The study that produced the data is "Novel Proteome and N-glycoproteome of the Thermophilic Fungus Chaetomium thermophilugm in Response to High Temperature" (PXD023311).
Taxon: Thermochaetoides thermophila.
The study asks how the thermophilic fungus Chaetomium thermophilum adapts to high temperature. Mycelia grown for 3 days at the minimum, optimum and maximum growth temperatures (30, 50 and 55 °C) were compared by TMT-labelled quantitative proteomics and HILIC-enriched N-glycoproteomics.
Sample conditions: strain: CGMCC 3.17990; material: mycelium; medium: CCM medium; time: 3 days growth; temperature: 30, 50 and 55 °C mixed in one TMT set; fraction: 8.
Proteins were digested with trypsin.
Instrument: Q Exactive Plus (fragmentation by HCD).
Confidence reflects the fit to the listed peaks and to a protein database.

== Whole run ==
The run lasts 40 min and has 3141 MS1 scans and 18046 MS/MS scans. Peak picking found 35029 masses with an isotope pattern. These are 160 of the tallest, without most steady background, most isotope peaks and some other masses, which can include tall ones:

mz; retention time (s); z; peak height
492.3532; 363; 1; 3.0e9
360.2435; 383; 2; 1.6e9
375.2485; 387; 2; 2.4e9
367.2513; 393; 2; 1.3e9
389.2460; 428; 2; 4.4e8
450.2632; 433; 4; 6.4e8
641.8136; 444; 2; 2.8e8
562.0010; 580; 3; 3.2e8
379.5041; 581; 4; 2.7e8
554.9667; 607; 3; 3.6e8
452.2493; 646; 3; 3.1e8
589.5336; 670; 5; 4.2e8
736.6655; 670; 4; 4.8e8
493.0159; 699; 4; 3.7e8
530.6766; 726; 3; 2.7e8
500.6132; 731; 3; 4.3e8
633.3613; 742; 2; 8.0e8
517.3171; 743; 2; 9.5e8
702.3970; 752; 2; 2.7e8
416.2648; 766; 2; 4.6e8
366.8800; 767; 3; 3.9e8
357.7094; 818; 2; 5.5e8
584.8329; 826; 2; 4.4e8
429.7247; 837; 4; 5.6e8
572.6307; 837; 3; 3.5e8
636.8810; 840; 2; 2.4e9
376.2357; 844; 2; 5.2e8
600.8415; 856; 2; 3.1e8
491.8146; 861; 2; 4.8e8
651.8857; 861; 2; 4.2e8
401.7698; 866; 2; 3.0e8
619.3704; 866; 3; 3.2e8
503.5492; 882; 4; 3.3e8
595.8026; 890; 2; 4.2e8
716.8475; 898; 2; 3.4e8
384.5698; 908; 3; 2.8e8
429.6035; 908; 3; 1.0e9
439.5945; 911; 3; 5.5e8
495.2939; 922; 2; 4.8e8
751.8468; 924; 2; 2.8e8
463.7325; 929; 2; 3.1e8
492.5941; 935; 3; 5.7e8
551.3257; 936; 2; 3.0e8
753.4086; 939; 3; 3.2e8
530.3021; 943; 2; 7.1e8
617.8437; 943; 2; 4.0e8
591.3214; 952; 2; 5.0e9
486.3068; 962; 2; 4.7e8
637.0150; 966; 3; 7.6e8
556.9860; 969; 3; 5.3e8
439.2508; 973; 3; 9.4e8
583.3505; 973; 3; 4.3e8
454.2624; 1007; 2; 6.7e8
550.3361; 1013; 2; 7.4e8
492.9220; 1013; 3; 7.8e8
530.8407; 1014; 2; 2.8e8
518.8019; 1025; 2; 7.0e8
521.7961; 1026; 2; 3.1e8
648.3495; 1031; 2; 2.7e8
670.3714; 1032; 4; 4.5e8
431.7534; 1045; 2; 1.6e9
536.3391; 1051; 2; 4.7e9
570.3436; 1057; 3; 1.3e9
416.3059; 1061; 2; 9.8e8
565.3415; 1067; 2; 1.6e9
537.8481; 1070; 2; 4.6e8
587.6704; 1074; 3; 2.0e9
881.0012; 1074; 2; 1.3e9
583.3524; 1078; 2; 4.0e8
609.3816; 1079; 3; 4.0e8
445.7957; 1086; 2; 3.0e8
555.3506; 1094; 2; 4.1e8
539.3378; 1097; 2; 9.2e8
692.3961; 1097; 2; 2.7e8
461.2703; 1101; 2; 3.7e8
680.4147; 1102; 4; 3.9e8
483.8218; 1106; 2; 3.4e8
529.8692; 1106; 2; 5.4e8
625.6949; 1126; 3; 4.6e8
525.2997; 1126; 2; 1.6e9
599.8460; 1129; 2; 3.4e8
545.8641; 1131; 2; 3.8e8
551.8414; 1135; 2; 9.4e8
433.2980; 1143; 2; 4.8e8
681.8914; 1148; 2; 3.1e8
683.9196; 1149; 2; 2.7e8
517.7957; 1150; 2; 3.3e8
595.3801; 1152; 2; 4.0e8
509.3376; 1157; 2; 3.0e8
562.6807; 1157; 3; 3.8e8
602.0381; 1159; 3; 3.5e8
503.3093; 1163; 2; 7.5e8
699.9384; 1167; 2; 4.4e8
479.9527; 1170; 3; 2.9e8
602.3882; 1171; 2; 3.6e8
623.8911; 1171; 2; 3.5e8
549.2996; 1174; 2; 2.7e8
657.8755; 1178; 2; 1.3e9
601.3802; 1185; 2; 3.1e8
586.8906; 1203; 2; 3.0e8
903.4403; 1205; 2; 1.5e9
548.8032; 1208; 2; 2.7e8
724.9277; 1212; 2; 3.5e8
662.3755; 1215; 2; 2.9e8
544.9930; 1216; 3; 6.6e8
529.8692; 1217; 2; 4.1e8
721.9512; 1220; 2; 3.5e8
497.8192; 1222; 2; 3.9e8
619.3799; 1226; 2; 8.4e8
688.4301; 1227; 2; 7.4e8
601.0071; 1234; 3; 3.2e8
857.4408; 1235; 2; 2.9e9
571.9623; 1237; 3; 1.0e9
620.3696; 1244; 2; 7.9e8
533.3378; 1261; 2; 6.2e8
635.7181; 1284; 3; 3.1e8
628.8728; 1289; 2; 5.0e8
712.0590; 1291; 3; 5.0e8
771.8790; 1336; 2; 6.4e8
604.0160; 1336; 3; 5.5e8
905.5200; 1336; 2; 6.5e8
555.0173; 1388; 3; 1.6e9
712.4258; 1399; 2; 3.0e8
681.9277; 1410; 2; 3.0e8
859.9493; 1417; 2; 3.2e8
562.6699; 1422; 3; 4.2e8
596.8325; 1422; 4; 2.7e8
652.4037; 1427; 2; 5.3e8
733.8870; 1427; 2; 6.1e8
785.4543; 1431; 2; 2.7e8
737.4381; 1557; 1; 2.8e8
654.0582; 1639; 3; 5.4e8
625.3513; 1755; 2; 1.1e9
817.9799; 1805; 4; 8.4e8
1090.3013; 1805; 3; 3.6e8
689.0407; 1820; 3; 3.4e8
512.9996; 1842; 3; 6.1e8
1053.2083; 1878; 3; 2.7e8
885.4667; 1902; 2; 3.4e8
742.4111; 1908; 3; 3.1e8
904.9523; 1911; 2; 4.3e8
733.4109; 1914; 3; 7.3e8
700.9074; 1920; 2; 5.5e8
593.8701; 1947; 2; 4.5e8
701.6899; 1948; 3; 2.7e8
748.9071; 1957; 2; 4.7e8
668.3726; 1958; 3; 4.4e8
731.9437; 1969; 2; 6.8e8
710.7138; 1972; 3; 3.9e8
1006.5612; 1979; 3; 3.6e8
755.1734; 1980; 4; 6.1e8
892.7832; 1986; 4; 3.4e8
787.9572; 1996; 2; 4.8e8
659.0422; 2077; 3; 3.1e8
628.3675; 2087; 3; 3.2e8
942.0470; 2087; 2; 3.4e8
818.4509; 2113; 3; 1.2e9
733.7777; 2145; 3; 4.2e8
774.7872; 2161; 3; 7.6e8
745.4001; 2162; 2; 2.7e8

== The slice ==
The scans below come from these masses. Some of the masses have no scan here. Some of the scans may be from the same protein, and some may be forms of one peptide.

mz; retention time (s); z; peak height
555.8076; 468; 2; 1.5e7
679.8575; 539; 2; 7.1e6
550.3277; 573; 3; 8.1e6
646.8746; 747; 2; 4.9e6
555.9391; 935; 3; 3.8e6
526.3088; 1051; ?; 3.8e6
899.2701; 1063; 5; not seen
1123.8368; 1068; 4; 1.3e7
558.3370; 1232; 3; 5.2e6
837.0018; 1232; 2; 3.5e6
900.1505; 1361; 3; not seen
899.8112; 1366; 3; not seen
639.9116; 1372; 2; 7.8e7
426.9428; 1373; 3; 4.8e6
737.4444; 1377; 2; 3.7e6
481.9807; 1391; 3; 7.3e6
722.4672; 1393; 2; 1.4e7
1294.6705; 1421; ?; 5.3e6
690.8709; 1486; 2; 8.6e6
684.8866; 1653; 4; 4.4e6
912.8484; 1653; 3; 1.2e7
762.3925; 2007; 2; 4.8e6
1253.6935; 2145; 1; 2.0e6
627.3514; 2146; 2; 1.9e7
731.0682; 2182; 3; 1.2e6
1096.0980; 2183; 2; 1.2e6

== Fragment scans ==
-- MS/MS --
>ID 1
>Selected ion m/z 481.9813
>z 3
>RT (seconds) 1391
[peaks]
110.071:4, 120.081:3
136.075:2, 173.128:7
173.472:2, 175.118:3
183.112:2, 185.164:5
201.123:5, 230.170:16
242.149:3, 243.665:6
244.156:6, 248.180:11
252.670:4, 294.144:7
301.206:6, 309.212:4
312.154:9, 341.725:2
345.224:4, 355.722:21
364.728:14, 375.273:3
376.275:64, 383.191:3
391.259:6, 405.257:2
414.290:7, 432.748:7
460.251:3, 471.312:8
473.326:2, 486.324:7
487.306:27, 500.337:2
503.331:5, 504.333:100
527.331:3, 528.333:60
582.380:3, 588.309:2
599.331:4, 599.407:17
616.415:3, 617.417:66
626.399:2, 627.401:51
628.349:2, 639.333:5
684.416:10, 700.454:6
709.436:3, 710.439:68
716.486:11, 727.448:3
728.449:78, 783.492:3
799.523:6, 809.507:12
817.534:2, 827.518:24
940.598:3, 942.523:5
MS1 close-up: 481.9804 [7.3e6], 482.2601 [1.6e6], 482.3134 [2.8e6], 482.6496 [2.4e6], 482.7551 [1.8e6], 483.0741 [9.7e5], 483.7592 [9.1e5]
Ranked matches: {"[TMT6plex]-ALGGVTVLQK[TMT6plex]": 0.99}
Explained peaks: 173.13 -> internal VT-28, 183.11 -> internal VT-18, 201.12 -> internal VT, 230.17 -> tag ion, 242.15 -> internal LQ, 244.16 -> y2-17^2, 252.67 -> y2^2, 301.21 -> b1, 309.21 -> y3^2, 376.28 -> y1, 414.29 -> b2, 471.31 -> b3, 486.32 -> y2-18, 487.31 -> y2-17, 500.34 -> a4, 504.33 -> y2, 528.33 -> b4, 599.41 -> y3-18, 617.42 -> y3, 627.40 -> b5, 700.45 -> a6, 710.44 -> b6-18, 716.49 -> y4, 728.45 -> b6, 799.52 -> y5-18, 809.51 -> b7-18, 817.53 -> y5, 827.52 -> b7, 940.60 -> b8

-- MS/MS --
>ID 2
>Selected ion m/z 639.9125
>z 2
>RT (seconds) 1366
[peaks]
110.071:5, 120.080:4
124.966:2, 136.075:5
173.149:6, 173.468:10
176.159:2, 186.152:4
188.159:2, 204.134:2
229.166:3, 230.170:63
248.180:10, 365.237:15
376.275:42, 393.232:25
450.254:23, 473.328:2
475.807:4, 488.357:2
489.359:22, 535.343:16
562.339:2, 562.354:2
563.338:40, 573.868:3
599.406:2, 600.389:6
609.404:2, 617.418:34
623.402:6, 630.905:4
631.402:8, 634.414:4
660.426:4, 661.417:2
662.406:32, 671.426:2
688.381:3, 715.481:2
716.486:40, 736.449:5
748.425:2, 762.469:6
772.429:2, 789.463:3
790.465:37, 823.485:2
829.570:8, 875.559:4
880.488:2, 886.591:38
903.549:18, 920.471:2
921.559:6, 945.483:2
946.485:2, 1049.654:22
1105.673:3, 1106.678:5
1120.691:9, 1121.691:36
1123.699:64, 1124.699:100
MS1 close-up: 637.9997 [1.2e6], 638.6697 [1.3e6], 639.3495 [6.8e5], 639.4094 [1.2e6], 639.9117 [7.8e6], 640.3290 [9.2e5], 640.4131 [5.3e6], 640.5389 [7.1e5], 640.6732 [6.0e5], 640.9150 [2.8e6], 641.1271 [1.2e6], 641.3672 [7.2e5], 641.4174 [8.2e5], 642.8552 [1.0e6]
Ranked matches: {"[TMT6plex]-YGIVQIK[TMT6plex]": 0.99}
Explained peaks: 136.08 -> imm(Y), 230.17 -> tag ion, 365.24 -> a1, 376.28 -> y1, 393.23 -> b1, 450.25 -> b2, 489.36 -> y2, 535.34 -> a3, 563.34 -> b3, 599.41 -> y3-18, 600.39 -> y3-17, 617.42 -> y3, 630.91 -> precursor-18^2, 631.40 -> precursor-17^2, 634.41 -> a4, 662.41 -> b4, 716.49 -> y4, 762.47 -> a5, 790.47 -> b5, 829.57 -> y5, 875.56 -> a6, 886.59 -> y6, 903.55 -> b6

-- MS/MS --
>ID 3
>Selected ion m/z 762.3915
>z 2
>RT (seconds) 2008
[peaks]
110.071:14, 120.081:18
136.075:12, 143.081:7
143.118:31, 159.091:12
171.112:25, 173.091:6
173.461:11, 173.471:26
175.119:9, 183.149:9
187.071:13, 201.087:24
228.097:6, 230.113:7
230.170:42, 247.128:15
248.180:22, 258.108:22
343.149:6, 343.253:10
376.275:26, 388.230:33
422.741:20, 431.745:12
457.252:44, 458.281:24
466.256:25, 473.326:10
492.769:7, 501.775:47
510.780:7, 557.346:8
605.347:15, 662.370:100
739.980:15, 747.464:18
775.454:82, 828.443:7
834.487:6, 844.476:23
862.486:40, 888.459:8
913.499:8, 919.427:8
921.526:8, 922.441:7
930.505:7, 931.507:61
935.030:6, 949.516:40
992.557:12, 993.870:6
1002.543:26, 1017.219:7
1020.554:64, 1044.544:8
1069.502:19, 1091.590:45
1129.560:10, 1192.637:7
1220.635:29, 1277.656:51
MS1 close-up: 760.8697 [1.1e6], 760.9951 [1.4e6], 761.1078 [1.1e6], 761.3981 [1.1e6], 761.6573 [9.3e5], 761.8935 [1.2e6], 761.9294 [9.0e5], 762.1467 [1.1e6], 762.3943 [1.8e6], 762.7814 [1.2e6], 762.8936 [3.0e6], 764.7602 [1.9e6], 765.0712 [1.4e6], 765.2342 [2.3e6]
Ranked matches: {"[TMT6plex]-LDFGLSSAAEGLD": 0.99}
Explained peaks: 120.08 -> imm(F), 143.08 -> internal AA, 143.12 -> internal GL-28, 171.11 -> internal GL, 173.09 -> internal AE-28, 187.07 -> internal EG, 201.09 -> internal AE, 230.11 -> internal SAA, 230.17 -> tag ion, 247.13 -> y2, 258.11 -> internal AEG, 343.25 -> b1, 458.28 -> b2, 605.35 -> b3, 662.37 -> b4, 747.46 -> a5, 775.45 -> b5, 834.49 -> a6, 844.48 -> b6-18, 862.49 -> b6, 919.43 -> y10, 921.53 -> a7, 931.51 -> b7-18, 949.52 -> b7, 992.56 -> a8, 1002.54 -> b8-18, 1020.55 -> b8, 1091.59 -> b9, 1192.64 -> a10, 1220.64 -> b10, 1277.66 -> b11

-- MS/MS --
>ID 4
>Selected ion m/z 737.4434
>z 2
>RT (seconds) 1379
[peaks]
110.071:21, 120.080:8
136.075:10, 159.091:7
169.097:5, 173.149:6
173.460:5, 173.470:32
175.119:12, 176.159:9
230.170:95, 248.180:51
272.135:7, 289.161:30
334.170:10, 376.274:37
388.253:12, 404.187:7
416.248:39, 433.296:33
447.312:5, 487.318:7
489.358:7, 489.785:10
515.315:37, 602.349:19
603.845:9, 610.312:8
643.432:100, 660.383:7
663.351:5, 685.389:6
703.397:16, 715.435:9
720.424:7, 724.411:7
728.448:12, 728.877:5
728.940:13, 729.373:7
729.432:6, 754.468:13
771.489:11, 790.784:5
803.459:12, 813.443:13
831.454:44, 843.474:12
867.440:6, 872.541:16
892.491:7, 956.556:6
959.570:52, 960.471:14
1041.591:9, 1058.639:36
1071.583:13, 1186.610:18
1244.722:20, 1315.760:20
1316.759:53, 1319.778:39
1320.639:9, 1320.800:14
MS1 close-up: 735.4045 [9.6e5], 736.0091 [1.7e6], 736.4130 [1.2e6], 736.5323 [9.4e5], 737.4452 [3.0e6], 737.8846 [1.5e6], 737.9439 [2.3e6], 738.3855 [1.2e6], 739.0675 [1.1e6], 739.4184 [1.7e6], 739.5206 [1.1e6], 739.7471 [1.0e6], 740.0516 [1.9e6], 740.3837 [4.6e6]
Ranked matches: {"[TMT6plex]-WVSTQPLGK[TMT6plex]": 0.99}
Explained peaks: 159.09 -> imm(W), 230.17 -> tag ion, 376.27 -> y1, 388.25 -> a1, 416.25 -> b1, 433.30 -> y2, 487.32 -> a2, 515.32 -> b2, 602.35 -> b3, 643.43 -> y4, 685.39 -> b4-18, 703.40 -> b4, 754.47 -> y5-17, 771.49 -> y5, 803.46 -> a5, 813.44 -> b5-18, 831.45 -> b5, 872.54 -> y6, 959.57 -> y7, 1041.59 -> b7, 1058.64 -> y8
Likely also present: [TMT6plex]-GLDLSQLDDNR (2+, m/z 737.89): 175.12 -> y1, 289.16 -> y2, 404.19 -> y3, 843.47 -> b6, 956.56 -> b7, 960.47 -> y8, 1071.58 -> b8, 1186.61 -> b9

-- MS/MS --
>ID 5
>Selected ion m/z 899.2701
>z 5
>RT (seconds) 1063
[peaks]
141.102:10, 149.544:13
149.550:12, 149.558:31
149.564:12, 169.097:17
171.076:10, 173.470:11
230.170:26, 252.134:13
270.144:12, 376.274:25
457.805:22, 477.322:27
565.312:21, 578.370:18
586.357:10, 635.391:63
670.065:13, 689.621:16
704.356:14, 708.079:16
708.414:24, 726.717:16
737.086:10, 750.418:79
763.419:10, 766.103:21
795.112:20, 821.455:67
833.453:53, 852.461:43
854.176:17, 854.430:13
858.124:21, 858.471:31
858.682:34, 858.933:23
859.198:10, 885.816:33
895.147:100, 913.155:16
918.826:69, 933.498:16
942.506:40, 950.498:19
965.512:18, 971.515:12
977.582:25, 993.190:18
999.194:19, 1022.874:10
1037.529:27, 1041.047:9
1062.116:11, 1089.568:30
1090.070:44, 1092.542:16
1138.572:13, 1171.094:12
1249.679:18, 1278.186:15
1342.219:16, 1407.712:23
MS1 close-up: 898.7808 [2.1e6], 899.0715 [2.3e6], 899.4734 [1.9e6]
Ranked matches: {"[TMT6plex]-VIK[TMT6plex]DQEVEIREPINSSSNGQAASTAPATTSEAN[Deamidated]GTTK[TMT6plex] as its M+2 isotope": 0.85}
Explained peaks: 230.17 -> tag ion, 252.13 -> internal TAP-18, 270.14 -> internal TAP, 376.27 -> y1, 457.81 -> b4^2, 477.32 -> y2, 578.37 -> y3, 586.36 -> b6^2, 635.39 -> y4, 670.07 -> b13^3, 704.36 -> y12^2, 708.08 -> b14^3, 708.41 -> b14^3 13C, 737.09 -> b15^3, 750.42 -> y5, 766.10 -> b16^3, 795.11 -> b17^3, 821.46 -> y6, 950.50 -> y7, 1037.53 -> y8, 1138.57 -> y9, 1407.71 -> y12

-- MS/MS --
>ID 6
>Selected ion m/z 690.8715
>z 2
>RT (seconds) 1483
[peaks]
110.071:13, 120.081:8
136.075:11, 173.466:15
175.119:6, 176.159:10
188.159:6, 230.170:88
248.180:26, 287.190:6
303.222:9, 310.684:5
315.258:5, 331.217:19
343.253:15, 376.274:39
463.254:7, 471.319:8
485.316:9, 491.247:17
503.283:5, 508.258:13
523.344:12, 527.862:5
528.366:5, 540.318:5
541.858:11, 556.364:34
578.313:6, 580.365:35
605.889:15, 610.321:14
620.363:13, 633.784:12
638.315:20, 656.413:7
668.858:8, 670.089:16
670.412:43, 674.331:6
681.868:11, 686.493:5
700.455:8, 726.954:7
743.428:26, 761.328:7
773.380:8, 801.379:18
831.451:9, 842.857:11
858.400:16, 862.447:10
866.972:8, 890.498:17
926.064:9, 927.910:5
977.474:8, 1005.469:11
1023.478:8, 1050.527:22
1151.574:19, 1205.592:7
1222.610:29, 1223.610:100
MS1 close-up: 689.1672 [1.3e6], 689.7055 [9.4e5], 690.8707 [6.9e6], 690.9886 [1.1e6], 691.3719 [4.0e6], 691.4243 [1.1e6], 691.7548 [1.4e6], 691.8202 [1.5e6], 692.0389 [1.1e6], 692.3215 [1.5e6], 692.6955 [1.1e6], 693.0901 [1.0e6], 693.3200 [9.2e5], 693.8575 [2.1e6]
Ranked matches: {"[TMT6plex]-TC[Carbamidomethyl]FYGFK[TMT6plex]": 0.99}
Explained peaks: 120.08 -> imm(F), 136.08 -> imm(Y), 230.17 -> tag ion, 303.22 -> a1, 331.22 -> b1, 376.27 -> y1, 463.25 -> a2, 491.25 -> b2, 523.34 -> y2, 580.37 -> y3, 610.32 -> a3, 638.32 -> b3, 681.87 -> precursor-18^2, 743.43 -> y4, 773.38 -> a4, 801.38 -> b4, 858.40 -> b5, 890.50 -> y5, 977.47 -> a6, 1005.47 -> b6, 1050.53 -> y6

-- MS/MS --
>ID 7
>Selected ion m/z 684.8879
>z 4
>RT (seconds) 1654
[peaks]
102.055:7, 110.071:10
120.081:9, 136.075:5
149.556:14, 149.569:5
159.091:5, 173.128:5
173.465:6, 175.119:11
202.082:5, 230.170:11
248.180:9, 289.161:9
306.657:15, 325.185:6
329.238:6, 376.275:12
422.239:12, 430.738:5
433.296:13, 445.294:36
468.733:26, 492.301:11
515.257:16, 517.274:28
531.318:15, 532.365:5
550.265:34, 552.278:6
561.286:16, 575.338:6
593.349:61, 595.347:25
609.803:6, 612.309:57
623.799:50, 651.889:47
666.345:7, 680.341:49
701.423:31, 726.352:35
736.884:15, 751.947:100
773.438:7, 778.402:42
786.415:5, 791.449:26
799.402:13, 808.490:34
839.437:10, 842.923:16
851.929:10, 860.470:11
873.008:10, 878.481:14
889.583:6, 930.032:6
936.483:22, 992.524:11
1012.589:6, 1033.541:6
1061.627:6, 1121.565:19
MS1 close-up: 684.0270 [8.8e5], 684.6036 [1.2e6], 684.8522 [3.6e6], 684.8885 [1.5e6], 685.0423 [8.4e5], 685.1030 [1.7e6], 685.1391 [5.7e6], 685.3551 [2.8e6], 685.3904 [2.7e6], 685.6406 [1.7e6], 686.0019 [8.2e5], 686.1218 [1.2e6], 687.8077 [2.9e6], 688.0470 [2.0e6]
Ranked matches: {"[TMT6plex]-VYTPTSNEITVLQGDK[TMT6plex]PIFR": 0.99}
Explained peaks: 102.06 -> imm(E), 120.08 -> imm(F), 136.08 -> imm(Y), 175.12 -> y1, 202.08 -> internal SN, 230.17 -> tag ion, 329.24 -> b1, 445.29 -> y5^2, 492.30 -> b2, 531.32 -> y7^2, 575.34 -> b3-18, 593.35 -> b3, 595.35 -> y8^2, 651.89 -> y9^2, 701.42 -> y10^2, 751.95 -> y11^2, 773.44 -> b5-18, 791.45 -> b5, 808.49 -> y12^2, 860.47 -> b6-18, 873.01 -> y13^2, 878.48 -> b6, 889.58 -> y5, 930.03 -> y14^2, 992.52 -> b7, 1061.63 -> y7, 1121.57 -> b8
Likely also present: [TMT6plex]-VEPEDHYFLLTEPPLNPPENR (4+, m/z 684.60): 289.16 -> y2, 515.26 -> y4, 612.31 -> y5, 726.35 -> y6, 799.40 -> b5, 839.44 -> y7, 936.48 -> y8, 1033.54 -> y9

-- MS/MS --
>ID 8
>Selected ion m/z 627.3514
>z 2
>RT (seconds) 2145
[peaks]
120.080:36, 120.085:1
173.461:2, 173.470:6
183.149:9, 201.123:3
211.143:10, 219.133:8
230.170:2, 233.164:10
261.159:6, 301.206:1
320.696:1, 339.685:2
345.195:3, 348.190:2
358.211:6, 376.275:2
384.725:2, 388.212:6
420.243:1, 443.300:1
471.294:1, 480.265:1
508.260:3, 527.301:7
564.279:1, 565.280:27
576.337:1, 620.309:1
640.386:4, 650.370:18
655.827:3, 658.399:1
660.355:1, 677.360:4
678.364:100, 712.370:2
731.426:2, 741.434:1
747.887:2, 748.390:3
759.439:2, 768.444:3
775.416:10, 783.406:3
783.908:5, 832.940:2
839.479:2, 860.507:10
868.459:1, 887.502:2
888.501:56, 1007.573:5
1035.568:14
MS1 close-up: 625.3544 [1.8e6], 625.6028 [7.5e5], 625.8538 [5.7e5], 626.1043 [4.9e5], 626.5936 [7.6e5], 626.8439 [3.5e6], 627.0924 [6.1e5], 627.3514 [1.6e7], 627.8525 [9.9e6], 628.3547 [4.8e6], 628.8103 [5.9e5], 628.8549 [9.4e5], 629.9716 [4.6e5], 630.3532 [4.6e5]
Ranked matches: {"[TMT6plex]-DYGIPIFLS": 0.99}
Explained peaks: 120.08 -> imm(F), 183.15 -> internal IP-28, 201.12 -> y2-18, 211.14 -> internal IP, 219.13 -> y2, 230.17 -> tag ion, 233.16 -> internal IF-28, 261.16 -> internal IF, 345.20 -> b1, 348.19 -> y3-18, 358.21 -> internal PIF, 471.29 -> internal IPIF, 480.27 -> a2, 508.26 -> b2, 565.28 -> b3, 576.34 -> y5, 650.37 -> a4, 660.36 -> b4-18, 678.36 -> b4, 775.42 -> b5, 860.51 -> a6, 888.50 -> b6, 1007.57 -> a7, 1035.57 -> b7

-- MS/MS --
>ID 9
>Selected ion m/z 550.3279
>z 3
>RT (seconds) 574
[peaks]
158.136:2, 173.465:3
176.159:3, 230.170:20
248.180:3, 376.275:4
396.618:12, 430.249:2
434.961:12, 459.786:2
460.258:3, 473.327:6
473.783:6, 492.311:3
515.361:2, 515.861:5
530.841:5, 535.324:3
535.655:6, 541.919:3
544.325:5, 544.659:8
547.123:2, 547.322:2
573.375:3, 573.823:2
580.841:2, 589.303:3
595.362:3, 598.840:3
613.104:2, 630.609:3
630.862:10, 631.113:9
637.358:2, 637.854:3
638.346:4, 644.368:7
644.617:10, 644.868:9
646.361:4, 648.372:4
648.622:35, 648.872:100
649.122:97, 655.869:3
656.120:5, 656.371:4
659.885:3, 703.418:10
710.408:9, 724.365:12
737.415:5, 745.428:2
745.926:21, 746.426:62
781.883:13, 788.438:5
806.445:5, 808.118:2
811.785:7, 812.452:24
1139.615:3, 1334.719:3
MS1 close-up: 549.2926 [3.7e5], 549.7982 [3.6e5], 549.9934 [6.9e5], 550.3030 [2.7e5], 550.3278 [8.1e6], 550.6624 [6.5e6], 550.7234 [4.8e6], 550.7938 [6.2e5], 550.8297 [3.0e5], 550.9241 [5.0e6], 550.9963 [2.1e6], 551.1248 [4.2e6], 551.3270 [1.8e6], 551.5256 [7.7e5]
Ranked matches: {"[TMT6plex]-TEEK[TMT6plex]PTEK[TMT6plex]": 0.90}
Explained peaks: 230.17 -> tag ion, 376.28 -> y1, 460.26 -> b2, 473.78 -> b4^2, 530.84 -> y5^2, 544.33 -> precursor-18^3, 544.66 -> precursor-18^3 13C, 589.30 -> b3, 595.36 -> y6^2, 637.36 -> b7^2, 637.85 -> b7^2 13C, 659.89 -> y7^2, 703.42 -> y4

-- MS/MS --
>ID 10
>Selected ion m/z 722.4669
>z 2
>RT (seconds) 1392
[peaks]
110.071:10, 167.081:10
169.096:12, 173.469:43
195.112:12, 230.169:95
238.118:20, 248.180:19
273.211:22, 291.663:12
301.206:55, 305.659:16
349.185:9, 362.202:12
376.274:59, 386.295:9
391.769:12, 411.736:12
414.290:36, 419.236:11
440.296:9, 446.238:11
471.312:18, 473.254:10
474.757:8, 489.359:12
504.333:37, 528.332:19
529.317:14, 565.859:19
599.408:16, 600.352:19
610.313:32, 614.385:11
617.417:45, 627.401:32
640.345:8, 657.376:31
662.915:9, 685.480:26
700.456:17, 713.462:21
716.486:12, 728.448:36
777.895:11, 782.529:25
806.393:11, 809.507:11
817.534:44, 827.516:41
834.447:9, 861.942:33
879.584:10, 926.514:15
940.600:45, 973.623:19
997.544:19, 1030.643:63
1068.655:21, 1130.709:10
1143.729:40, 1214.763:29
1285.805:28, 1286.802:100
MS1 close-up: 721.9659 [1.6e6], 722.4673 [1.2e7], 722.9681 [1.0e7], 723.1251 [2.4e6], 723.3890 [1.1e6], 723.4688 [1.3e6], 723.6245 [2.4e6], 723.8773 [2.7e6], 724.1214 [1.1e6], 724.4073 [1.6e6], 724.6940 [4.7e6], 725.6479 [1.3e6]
The same neutral mass as scan 1, at another charge and at about the same time. Recurring here: that scan's b6, b7, b8, y1, y2, y3, y4 and y5.
Ranked matches: {"[TMT6plex]-ALGGVTVLQK[TMT6plex]": 0.99}
Explained peaks: 230.17 -> tag ion, 273.21 -> a1, 301.21 -> b1, 376.27 -> y1, 386.30 -> a2, 414.29 -> b2, 471.31 -> b3, 504.33 -> y2, 528.33 -> b4, 599.41 -> y3-18, 617.42 -> y3, 627.40 -> b5, 700.46 -> a6, 713.46 -> precursor-18^2, 716.49 -> y4, 728.45 -> b6, 809.51 -> b7-18, 817.53 -> y5, 827.52 -> b7, 940.60 -> b8, 973.62 -> y7, 1030.64 -> y8, 1068.66 -> b9, 1143.73 -> y9

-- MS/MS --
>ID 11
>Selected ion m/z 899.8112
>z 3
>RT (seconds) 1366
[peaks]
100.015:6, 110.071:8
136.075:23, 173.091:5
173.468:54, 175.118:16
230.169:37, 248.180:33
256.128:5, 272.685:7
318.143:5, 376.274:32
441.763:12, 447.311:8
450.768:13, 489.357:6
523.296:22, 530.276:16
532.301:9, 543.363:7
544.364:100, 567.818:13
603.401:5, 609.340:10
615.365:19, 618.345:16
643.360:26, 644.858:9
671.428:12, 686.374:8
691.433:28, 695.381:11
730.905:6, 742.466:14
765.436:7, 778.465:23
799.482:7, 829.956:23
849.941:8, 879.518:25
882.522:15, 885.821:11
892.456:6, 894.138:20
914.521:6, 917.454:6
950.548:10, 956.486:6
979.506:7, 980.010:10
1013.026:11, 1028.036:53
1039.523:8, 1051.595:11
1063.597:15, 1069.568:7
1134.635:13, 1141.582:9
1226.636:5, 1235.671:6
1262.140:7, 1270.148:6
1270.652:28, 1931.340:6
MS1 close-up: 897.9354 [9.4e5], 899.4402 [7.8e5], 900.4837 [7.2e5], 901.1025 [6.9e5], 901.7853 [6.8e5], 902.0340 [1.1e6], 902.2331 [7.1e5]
Ranked matches: {"[TMT6plex]-GENIPPSDEEK[TMT6plex]EQILWQAR": 0.99}
Explained peaks: 175.12 -> y1, 230.17 -> tag ion, 530.28 -> b3, 615.37 -> a4, 643.36 -> b4, 765.44 -> y10^2, 829.96 -> y11^2, 892.46 -> b12^2, 894.14 -> precursor-17^3, 914.52 -> y7, 956.49 -> b13^2, 979.51 -> y14^2, 980.01 -> y14^2 13C, 1013.03 -> b14^2, 1028.04 -> y15^2, 1039.52 -> b8, 1069.57 -> b15^2, 1226.64 -> b17^2

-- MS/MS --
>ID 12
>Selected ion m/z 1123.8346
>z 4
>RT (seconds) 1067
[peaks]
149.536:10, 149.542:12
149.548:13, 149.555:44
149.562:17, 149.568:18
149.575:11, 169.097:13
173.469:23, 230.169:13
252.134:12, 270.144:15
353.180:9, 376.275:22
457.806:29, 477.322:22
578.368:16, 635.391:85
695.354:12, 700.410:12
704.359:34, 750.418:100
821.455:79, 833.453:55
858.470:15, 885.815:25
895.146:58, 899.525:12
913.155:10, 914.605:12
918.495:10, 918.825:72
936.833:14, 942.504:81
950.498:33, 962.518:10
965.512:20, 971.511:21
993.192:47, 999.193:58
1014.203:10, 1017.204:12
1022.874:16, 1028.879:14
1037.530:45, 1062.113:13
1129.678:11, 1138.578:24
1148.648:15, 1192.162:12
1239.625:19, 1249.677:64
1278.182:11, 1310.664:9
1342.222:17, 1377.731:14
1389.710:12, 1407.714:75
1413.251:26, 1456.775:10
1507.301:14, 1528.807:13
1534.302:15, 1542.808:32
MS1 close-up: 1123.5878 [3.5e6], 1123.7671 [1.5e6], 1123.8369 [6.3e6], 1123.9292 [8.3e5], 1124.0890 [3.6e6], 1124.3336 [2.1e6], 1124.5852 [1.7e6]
Ranked matches: {"[TMT6plex]-VIK[TMT6plex]DQEVEIREPINSSSNGQAASTAPATTSEAN[Deamidated]GTTK[TMT6plex] as its M+2 isotope": 0.90}
Explained peaks: 169.10 -> internal AP, 230.17 -> tag ion, 252.13 -> internal TAP-18, 270.14 -> internal TAP, 376.28 -> y1, 457.81 -> b4^2, 477.32 -> y2, 578.37 -> y3, 635.39 -> y4, 695.35 -> y12-18^2, 700.41 -> b8^2, 704.36 -> y12^2, 750.42 -> y5, 821.46 -> y6, 899.53 -> b11^2, 914.61 -> b4, 918.50 -> b21^3, 918.83 -> b21^3 13C, 950.50 -> y7, 1037.53 -> y8, 1138.58 -> y9, 1148.65 -> b16^2, 1192.16 -> b17^2, 1239.63 -> y10, 1310.66 -> y11, 1389.71 -> y12-18, 1407.71 -> y12

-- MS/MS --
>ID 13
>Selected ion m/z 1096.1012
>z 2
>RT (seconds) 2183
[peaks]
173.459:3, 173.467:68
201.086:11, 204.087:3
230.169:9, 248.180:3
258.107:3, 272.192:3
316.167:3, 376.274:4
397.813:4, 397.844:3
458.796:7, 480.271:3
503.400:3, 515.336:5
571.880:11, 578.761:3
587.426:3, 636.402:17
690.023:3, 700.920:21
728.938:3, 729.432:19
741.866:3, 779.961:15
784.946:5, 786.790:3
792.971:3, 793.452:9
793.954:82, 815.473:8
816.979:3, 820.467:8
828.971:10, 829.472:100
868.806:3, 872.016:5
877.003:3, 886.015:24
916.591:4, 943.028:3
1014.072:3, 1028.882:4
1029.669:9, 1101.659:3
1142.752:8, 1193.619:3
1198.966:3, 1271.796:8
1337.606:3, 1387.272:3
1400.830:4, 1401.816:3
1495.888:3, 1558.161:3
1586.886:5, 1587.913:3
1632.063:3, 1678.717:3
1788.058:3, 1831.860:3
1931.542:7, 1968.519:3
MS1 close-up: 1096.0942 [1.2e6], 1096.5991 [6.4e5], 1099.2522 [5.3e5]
Ranked matches: {"[TMT6plex]-K[TMT6plex]VTELLEEGEALMAEA": 0.99}
Explained peaks: 201.09 -> y2-18, 230.17 -> tag ion, 258.11 -> internal GEA, 316.17 -> internal ALM, 587.43 -> b1, 700.92 -> b8^2, 729.43 -> b9^2, 784.95 -> b10-18^2, 793.95 -> b10^2, 820.47 -> b11-18^2, 829.47 -> b11^2, 877.00 -> b12-18^2, 886.02 -> b12^2, 916.59 -> b4, 943.03 -> b13-17^2, 1029.67 -> b5, 1142.75 -> b6, 1271.80 -> b7, 1400.83 -> b8, 1586.89 -> b10

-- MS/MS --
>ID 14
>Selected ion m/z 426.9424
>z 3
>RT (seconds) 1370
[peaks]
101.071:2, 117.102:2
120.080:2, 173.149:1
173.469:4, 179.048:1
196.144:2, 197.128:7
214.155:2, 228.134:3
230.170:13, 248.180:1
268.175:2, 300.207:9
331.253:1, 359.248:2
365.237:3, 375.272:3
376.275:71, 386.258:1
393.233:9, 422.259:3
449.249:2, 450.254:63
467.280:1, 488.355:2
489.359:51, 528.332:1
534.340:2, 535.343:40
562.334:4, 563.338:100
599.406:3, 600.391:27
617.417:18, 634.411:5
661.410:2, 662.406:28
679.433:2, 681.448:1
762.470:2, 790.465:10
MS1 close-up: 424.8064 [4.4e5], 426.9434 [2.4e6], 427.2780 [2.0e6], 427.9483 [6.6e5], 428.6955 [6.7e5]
Same neutral mass as scan 2, in a different charge state and at about the same time. The peaks in common include that scan's b1, b2, b3, b4, b5, y1, y2 and y3.
Ranked matches: {"[TMT6plex]-YGIVQIK[TMT6plex]": 0.99}
Explained peaks: 101.07 -> imm(Q), 228.13 -> internal VQ, 230.17 -> tag ion, 359.25 -> y1-17, 365.24 -> a1, 376.28 -> y1, 393.23 -> b1, 422.26 -> a2, 450.25 -> b2, 489.36 -> y2, 535.34 -> a3, 563.34 -> b3, 599.41 -> y3-18, 600.39 -> y3-17, 617.42 -> y3, 634.41 -> a4, 662.41 -> b4, 762.47 -> a5, 790.47 -> b5

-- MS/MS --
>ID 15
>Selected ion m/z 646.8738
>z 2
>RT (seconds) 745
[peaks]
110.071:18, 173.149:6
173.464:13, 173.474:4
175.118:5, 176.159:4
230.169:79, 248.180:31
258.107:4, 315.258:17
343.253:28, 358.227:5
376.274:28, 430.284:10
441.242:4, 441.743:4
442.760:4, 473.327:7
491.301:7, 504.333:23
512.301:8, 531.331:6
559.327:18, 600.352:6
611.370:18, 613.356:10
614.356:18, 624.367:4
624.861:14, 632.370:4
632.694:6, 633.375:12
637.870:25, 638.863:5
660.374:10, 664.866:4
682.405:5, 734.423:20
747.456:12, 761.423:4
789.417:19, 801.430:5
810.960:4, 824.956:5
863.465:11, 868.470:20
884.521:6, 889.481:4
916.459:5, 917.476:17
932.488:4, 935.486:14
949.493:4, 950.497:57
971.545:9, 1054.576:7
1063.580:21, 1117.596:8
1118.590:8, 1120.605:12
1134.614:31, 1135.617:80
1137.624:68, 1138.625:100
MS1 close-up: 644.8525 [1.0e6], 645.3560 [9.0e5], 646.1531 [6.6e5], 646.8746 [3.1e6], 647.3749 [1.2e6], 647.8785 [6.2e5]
Ranked matches: {"[TMT6plex]-LSETEQK[TMT6plex]": 0.99}
Explained peaks: 230.17 -> tag ion, 315.26 -> a1, 343.25 -> b1, 376.27 -> y1, 430.28 -> b2, 504.33 -> y2, 531.33 -> a3, 559.33 -> b3, 633.38 -> y3, 637.87 -> precursor-18^2, 660.37 -> b4, 734.42 -> y4, 761.42 -> a5, 789.42 -> b5, 863.47 -> y5, 889.48 -> a6, 917.48 -> b6, 932.49 -> y6-18, 950.50 -> y6

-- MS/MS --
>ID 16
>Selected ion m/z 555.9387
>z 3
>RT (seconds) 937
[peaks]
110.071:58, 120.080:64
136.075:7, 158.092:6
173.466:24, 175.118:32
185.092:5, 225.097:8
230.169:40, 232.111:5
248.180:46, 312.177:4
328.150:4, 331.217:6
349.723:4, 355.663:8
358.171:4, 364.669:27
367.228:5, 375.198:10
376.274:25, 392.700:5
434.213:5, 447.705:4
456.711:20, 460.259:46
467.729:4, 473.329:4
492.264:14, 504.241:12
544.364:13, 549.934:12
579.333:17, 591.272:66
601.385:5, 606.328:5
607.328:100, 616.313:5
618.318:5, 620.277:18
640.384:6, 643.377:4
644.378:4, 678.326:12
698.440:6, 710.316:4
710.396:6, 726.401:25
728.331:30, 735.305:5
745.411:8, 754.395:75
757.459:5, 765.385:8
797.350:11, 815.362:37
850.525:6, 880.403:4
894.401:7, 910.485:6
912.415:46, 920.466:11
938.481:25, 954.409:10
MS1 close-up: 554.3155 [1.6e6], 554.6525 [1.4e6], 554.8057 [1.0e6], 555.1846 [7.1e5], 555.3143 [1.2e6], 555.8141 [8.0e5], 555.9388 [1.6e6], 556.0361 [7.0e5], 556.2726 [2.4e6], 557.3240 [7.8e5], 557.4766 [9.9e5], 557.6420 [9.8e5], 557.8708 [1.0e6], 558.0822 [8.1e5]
Ranked matches: {"[TMT6plex]-TEFFPSHSEAER": 0.99}
Explained peaks: 110.07 -> imm(H), 120.08 -> imm(F), 158.09 -> y1-17, 175.12 -> y1, 185.09 -> internal PS, 225.10 -> internal SH, 230.17 -> tag ion, 331.22 -> b1, 355.66 -> y6-18^2, 358.17 -> y3-17, 364.67 -> y6^2, 375.20 -> y3, 447.71 -> y8-18^2, 456.71 -> y8^2, 460.26 -> b2, 504.24 -> y4, 549.93 -> precursor-18^3, 579.33 -> a3, 591.27 -> y5, 607.33 -> b3, 710.32 -> y6-18, 726.40 -> a4, 728.33 -> y6, 754.40 -> b4, 797.35 -> y7-18, 815.36 -> y7, 894.40 -> y8-18, 910.49 -> a6, 912.42 -> y8, 920.47 -> b6-18, 938.48 -> b6

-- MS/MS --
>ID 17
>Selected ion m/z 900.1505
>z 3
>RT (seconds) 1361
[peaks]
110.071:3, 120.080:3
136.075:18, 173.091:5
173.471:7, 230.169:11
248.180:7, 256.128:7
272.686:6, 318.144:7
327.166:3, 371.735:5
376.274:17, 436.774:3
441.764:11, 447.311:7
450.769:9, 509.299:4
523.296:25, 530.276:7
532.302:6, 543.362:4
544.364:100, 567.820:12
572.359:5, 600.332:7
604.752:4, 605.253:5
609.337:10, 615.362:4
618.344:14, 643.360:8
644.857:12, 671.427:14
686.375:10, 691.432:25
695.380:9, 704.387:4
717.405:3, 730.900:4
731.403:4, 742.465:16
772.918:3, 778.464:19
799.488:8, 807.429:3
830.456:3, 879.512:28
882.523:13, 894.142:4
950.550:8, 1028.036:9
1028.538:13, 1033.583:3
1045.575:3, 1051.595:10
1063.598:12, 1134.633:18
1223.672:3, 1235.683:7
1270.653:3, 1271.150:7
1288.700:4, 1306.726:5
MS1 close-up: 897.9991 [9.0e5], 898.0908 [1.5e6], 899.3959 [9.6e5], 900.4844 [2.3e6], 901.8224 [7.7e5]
Ranked matches: {"[TMT6plex]-GENIPPSDEEK[TMT6plex]EQILWQAR as its M+1 isotope": 0.45}
Explained peaks: 230.17 -> tag ion, 530.28 -> b3, 615.36 -> a4, 643.36 -> b4, 894.14 -> precursor-17^3, 1028.04 -> y15^2, 1028.54 -> y15^2 13C

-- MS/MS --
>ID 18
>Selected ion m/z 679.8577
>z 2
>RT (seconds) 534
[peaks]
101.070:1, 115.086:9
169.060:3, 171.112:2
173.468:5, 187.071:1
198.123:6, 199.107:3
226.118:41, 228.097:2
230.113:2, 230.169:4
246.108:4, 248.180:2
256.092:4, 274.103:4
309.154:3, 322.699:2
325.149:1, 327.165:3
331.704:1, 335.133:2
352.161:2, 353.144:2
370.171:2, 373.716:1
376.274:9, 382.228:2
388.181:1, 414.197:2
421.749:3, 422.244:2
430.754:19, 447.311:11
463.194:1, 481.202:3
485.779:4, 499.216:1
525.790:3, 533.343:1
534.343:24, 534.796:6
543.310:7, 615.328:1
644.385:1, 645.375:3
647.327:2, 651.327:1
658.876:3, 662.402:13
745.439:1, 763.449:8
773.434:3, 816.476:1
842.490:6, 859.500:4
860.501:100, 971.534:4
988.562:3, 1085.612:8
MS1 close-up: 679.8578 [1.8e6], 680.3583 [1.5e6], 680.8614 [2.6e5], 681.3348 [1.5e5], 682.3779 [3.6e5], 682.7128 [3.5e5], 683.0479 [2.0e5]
Ranked matches: {"[Acetyl]-SGSPQPTQSAK[TMT6plex]": 0.99}
Explained peaks: 101.07 -> imm(Q), 169.06 -> b2-18, 171.11 -> internal PT-28, 187.07 -> b2, 198.12 -> internal PQ-28, 199.11 -> internal PT, 226.12 -> internal PQ, 230.11 -> internal TQ, 230.17 -> tag ion, 246.11 -> a3, 256.09 -> b3-18, 274.10 -> b3, 309.15 -> internal QPT-18, 327.17 -> internal QPT, 353.14 -> b4-18, 370.17 -> internal GSPQ, 373.72 -> y5-17^2, 376.27 -> y1, 382.23 -> y5^2, 388.18 -> internal TQSA, 414.20 -> internal PTQS, 421.75 -> y6-18^2, 422.24 -> y6-17^2, 430.75 -> y6^2, 447.31 -> y2, 481.20 -> b5-18, 485.78 -> y7-18^2, 499.22 -> b5, 534.34 -> y3, 534.80 -> y8-17^2, 543.31 -> y8^2, 644.39 -> y4-18, 645.38 -> y4-17, 662.40 -> y4, 745.44 -> y5-18, 763.45 -> y5, 842.49 -> y6-18, 860.50 -> y6, 971.53 -> y7-17, 988.56 -> y7, 1085.61 -> y8

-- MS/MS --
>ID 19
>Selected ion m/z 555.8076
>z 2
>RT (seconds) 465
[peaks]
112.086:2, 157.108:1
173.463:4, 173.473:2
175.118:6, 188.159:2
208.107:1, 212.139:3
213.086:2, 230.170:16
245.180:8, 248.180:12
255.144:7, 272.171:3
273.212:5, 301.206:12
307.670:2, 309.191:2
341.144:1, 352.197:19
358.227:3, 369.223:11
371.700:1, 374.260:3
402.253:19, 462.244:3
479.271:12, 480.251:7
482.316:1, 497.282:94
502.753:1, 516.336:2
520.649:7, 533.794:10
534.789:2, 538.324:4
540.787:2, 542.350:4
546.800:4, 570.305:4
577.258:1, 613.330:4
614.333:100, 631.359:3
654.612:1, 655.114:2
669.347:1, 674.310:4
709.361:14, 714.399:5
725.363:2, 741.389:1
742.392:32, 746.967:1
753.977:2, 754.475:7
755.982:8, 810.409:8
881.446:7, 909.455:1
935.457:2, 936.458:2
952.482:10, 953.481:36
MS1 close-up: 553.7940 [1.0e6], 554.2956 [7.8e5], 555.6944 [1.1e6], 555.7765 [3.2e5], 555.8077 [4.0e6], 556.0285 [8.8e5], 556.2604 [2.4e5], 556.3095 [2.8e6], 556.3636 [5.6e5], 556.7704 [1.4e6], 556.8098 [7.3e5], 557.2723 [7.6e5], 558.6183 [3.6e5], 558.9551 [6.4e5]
Ranked matches: {"[TMT6plex]-ATPDQPPR": 0.99}
Explained peaks: 112.09 -> imm(R-17), 157.11 -> y1-18, 175.12 -> y1, 213.09 -> internal PD, 230.17 -> tag ion, 255.14 -> y2-17, 272.17 -> y2, 273.21 -> a1, 301.21 -> b1, 341.14 -> internal PDQ, 352.20 -> y3-17, 369.22 -> y3, 374.26 -> a2, 402.25 -> b2, 479.27 -> y4-18, 480.25 -> y4-17, 497.28 -> y4, 546.80 -> precursor-18^2, 614.33 -> b4, 709.36 -> y6, 714.40 -> a5, 725.36 -> b5-17, 742.39 -> b5, 810.41 -> y7

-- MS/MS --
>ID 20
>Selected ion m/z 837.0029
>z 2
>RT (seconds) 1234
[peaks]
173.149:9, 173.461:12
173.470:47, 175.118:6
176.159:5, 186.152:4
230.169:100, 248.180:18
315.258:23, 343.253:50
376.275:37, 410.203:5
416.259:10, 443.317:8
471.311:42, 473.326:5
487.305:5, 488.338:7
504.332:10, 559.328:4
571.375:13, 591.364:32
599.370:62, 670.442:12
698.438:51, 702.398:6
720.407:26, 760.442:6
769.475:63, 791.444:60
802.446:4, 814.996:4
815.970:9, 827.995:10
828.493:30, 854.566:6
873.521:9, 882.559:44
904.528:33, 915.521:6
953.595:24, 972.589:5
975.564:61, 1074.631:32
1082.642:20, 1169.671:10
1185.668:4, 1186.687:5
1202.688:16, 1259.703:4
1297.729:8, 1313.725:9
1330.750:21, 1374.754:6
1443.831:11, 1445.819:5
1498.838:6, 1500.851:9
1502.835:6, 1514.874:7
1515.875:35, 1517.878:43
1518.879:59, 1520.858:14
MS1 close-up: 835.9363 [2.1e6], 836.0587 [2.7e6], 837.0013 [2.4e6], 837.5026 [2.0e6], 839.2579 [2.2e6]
Ranked matches: {"[TMT6plex]-LQQVAIAESQK[TMT6plex]": 0.99}
Explained peaks: 230.17 -> tag ion, 315.26 -> a1, 343.25 -> b1, 376.28 -> y1, 443.32 -> a2, 471.31 -> b2, 487.31 -> y2-17, 504.33 -> y2, 571.38 -> a3, 591.36 -> y3, 599.37 -> b3, 670.44 -> a4, 698.44 -> b4, 702.40 -> y4-18, 720.41 -> y4, 769.48 -> b5, 791.44 -> y5, 828.00 -> precursor-18^2, 828.49 -> precursor-17^2, 854.57 -> a6, 882.56 -> b6, 904.53 -> y6, 953.60 -> b7, 975.56 -> y7, 1074.63 -> y8, 1082.64 -> b8, 1169.67 -> b9, 1185.67 -> y9-17, 1202.69 -> y9, 1297.73 -> b10, 1313.73 -> y10-17, 1330.75 -> y10

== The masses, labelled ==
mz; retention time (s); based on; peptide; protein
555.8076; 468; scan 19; [TMT6plex]-ATPDQPPR; Uncharacterized protein (G0S9G5)
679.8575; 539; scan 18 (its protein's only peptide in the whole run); [Acetyl]-SGSPQPTQSAK[TMT6plex]; Putative pab1-binding protein (G0SF74) (rests on one peptide)
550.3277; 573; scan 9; [TMT6plex]-TEEK[TMT6plex]PTEK[TMT6plex]; Uncharacterized protein (G0S9G5)
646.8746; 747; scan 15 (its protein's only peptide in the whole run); [TMT6plex]-LSETEQK[TMT6plex]; Putative cleft lip and palate protein (G0S7I2) (rests on one peptide)
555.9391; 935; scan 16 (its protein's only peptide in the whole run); [TMT6plex]-TEFFPSHSEAER; 1,3-beta-glucan synthase (G0S2K9) (rests on one peptide)
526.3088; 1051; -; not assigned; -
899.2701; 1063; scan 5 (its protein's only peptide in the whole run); [TMT6plex]-VIK[TMT6plex]DQEVEIREPINSSSNGQAASTAPATTSEAN[Deamidated]GTTK[TMT6plex] as its M+2 isotope; Putative pab1-binding protein (G0SF74) (rests on one peptide)
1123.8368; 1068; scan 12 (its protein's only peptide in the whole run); [TMT6plex]-VIK[TMT6plex]DQEVEIREPINSSSNGQAASTAPATTSEAN[Deamidated]GTTK[TMT6plex] as its M+2 isotope; Putative pab1-binding protein (G0SF74) (rests on one peptide)
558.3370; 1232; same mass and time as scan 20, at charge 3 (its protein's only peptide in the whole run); [TMT6plex]-LQQVAIAESQK[TMT6plex]; Mannan polymerase II complex ANP1 subunit-like protein (G0S628) (rests on one peptide)
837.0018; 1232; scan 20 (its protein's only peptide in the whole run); [TMT6plex]-LQQVAIAESQK[TMT6plex]; Mannan polymerase II complex ANP1 subunit-like protein (G0S628) (rests on one peptide)
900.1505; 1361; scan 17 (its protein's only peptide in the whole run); [TMT6plex]-GENIPPSDEEK[TMT6plex]EQILWQAR as its M+1 isotope (only a guess); Chitin synthase-like protein (G0SB61), if the peptide is right (rests on one peptide)
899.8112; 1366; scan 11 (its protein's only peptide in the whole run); [TMT6plex]-GENIPPSDEEK[TMT6plex]EQILWQAR; Chitin synthase-like protein (G0SB61) (rests on one peptide)
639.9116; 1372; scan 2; [TMT6plex]-YGIVQIK[TMT6plex]; 1,3-beta-glucanosyltransferase (G0S6S8)
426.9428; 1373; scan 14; [TMT6plex]-YGIVQIK[TMT6plex]; 1,3-beta-glucanosyltransferase (G0S6S8)
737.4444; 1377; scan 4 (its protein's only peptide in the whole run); [TMT6plex]-WVSTQPLGK[TMT6plex]; Putative sporulation-related protein (G0SAT6) (rests on one peptide)
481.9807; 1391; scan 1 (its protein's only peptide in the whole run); [TMT6plex]-ALGGVTVLQK[TMT6plex]; ATP-dependent (S)-NAD(P)H-hydrate dehydratase (G0SHQ7) (rests on one peptide)
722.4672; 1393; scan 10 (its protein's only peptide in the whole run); [TMT6plex]-ALGGVTVLQK[TMT6plex]; ATP-dependent (S)-NAD(P)H-hydrate dehydratase (G0SHQ7) (rests on one peptide)
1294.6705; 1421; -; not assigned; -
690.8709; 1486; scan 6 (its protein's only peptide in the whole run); [TMT6plex]-TC[Carbamidomethyl]FYGFK[TMT6plex]; Phosphoglycerate mutase family-like protein (G0S927) (rests on one peptide)
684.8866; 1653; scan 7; [TMT6plex]-VYTPTSNEITVLQGDK[TMT6plex]PIFR; Glucose-6-phosphate 1-epimerase (G0SCY8)
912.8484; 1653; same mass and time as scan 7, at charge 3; [TMT6plex]-VYTPTSNEITVLQGDK[TMT6plex]PIFR; Glucose-6-phosphate 1-epimerase (G0SCY8)
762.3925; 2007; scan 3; [TMT6plex]-LDFGLSSAAEGLD; Glucose-6-phosphate 1-epimerase (G0SCY8)
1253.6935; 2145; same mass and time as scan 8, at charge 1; [TMT6plex]-DYGIPIFLS; 1,3-beta-glucanosyltransferase (G0S6S8)
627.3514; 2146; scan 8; [TMT6plex]-DYGIPIFLS; 1,3-beta-glucanosyltransferase (G0S6S8)
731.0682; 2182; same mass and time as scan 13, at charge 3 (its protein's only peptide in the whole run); [TMT6plex]-K[TMT6plex]VTELLEEGEALMAEA; Dynein heavy chain, cytoplasmic (G0S3U5) (rests on one peptide)
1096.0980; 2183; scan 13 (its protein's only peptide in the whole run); [TMT6plex]-K[TMT6plex]VTELLEEGEALMAEA; Dynein heavy chain, cytoplasmic (G0S3U5) (rests on one peptide)

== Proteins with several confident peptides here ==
- Scans 2, 8 and 14: 2 peptides of 1,3-beta-glucanosyltransferase (CTHT_0035460, G0S6S8, Chaetomium thermophilum). These scans cover residues 255-263 and 304-310 of its 453 residues.
- Scans 3 and 7: 2 peptides of Glucose-6-phosphate 1-epimerase (CTHT_0058850, G0SCY8, Chaetomium thermophilum). These scans cover residues 132-144 and 237-256 of its 335 residues.
- Scans 5, 12 and 18: 2 peptides of Putative pab1-binding protein (CTHT_0061050, G0SF74, Chaetomium thermophilum). These scans cover residues 2-12 and 37-73 of its 484 residues.
- Scans 9 and 19: 2 peptides of Uncharacterized protein (CTHT_0045800, G0S9G5, Chaetomium thermophilum). These scans cover residues 22-29 and 290-297 of its 321 residues.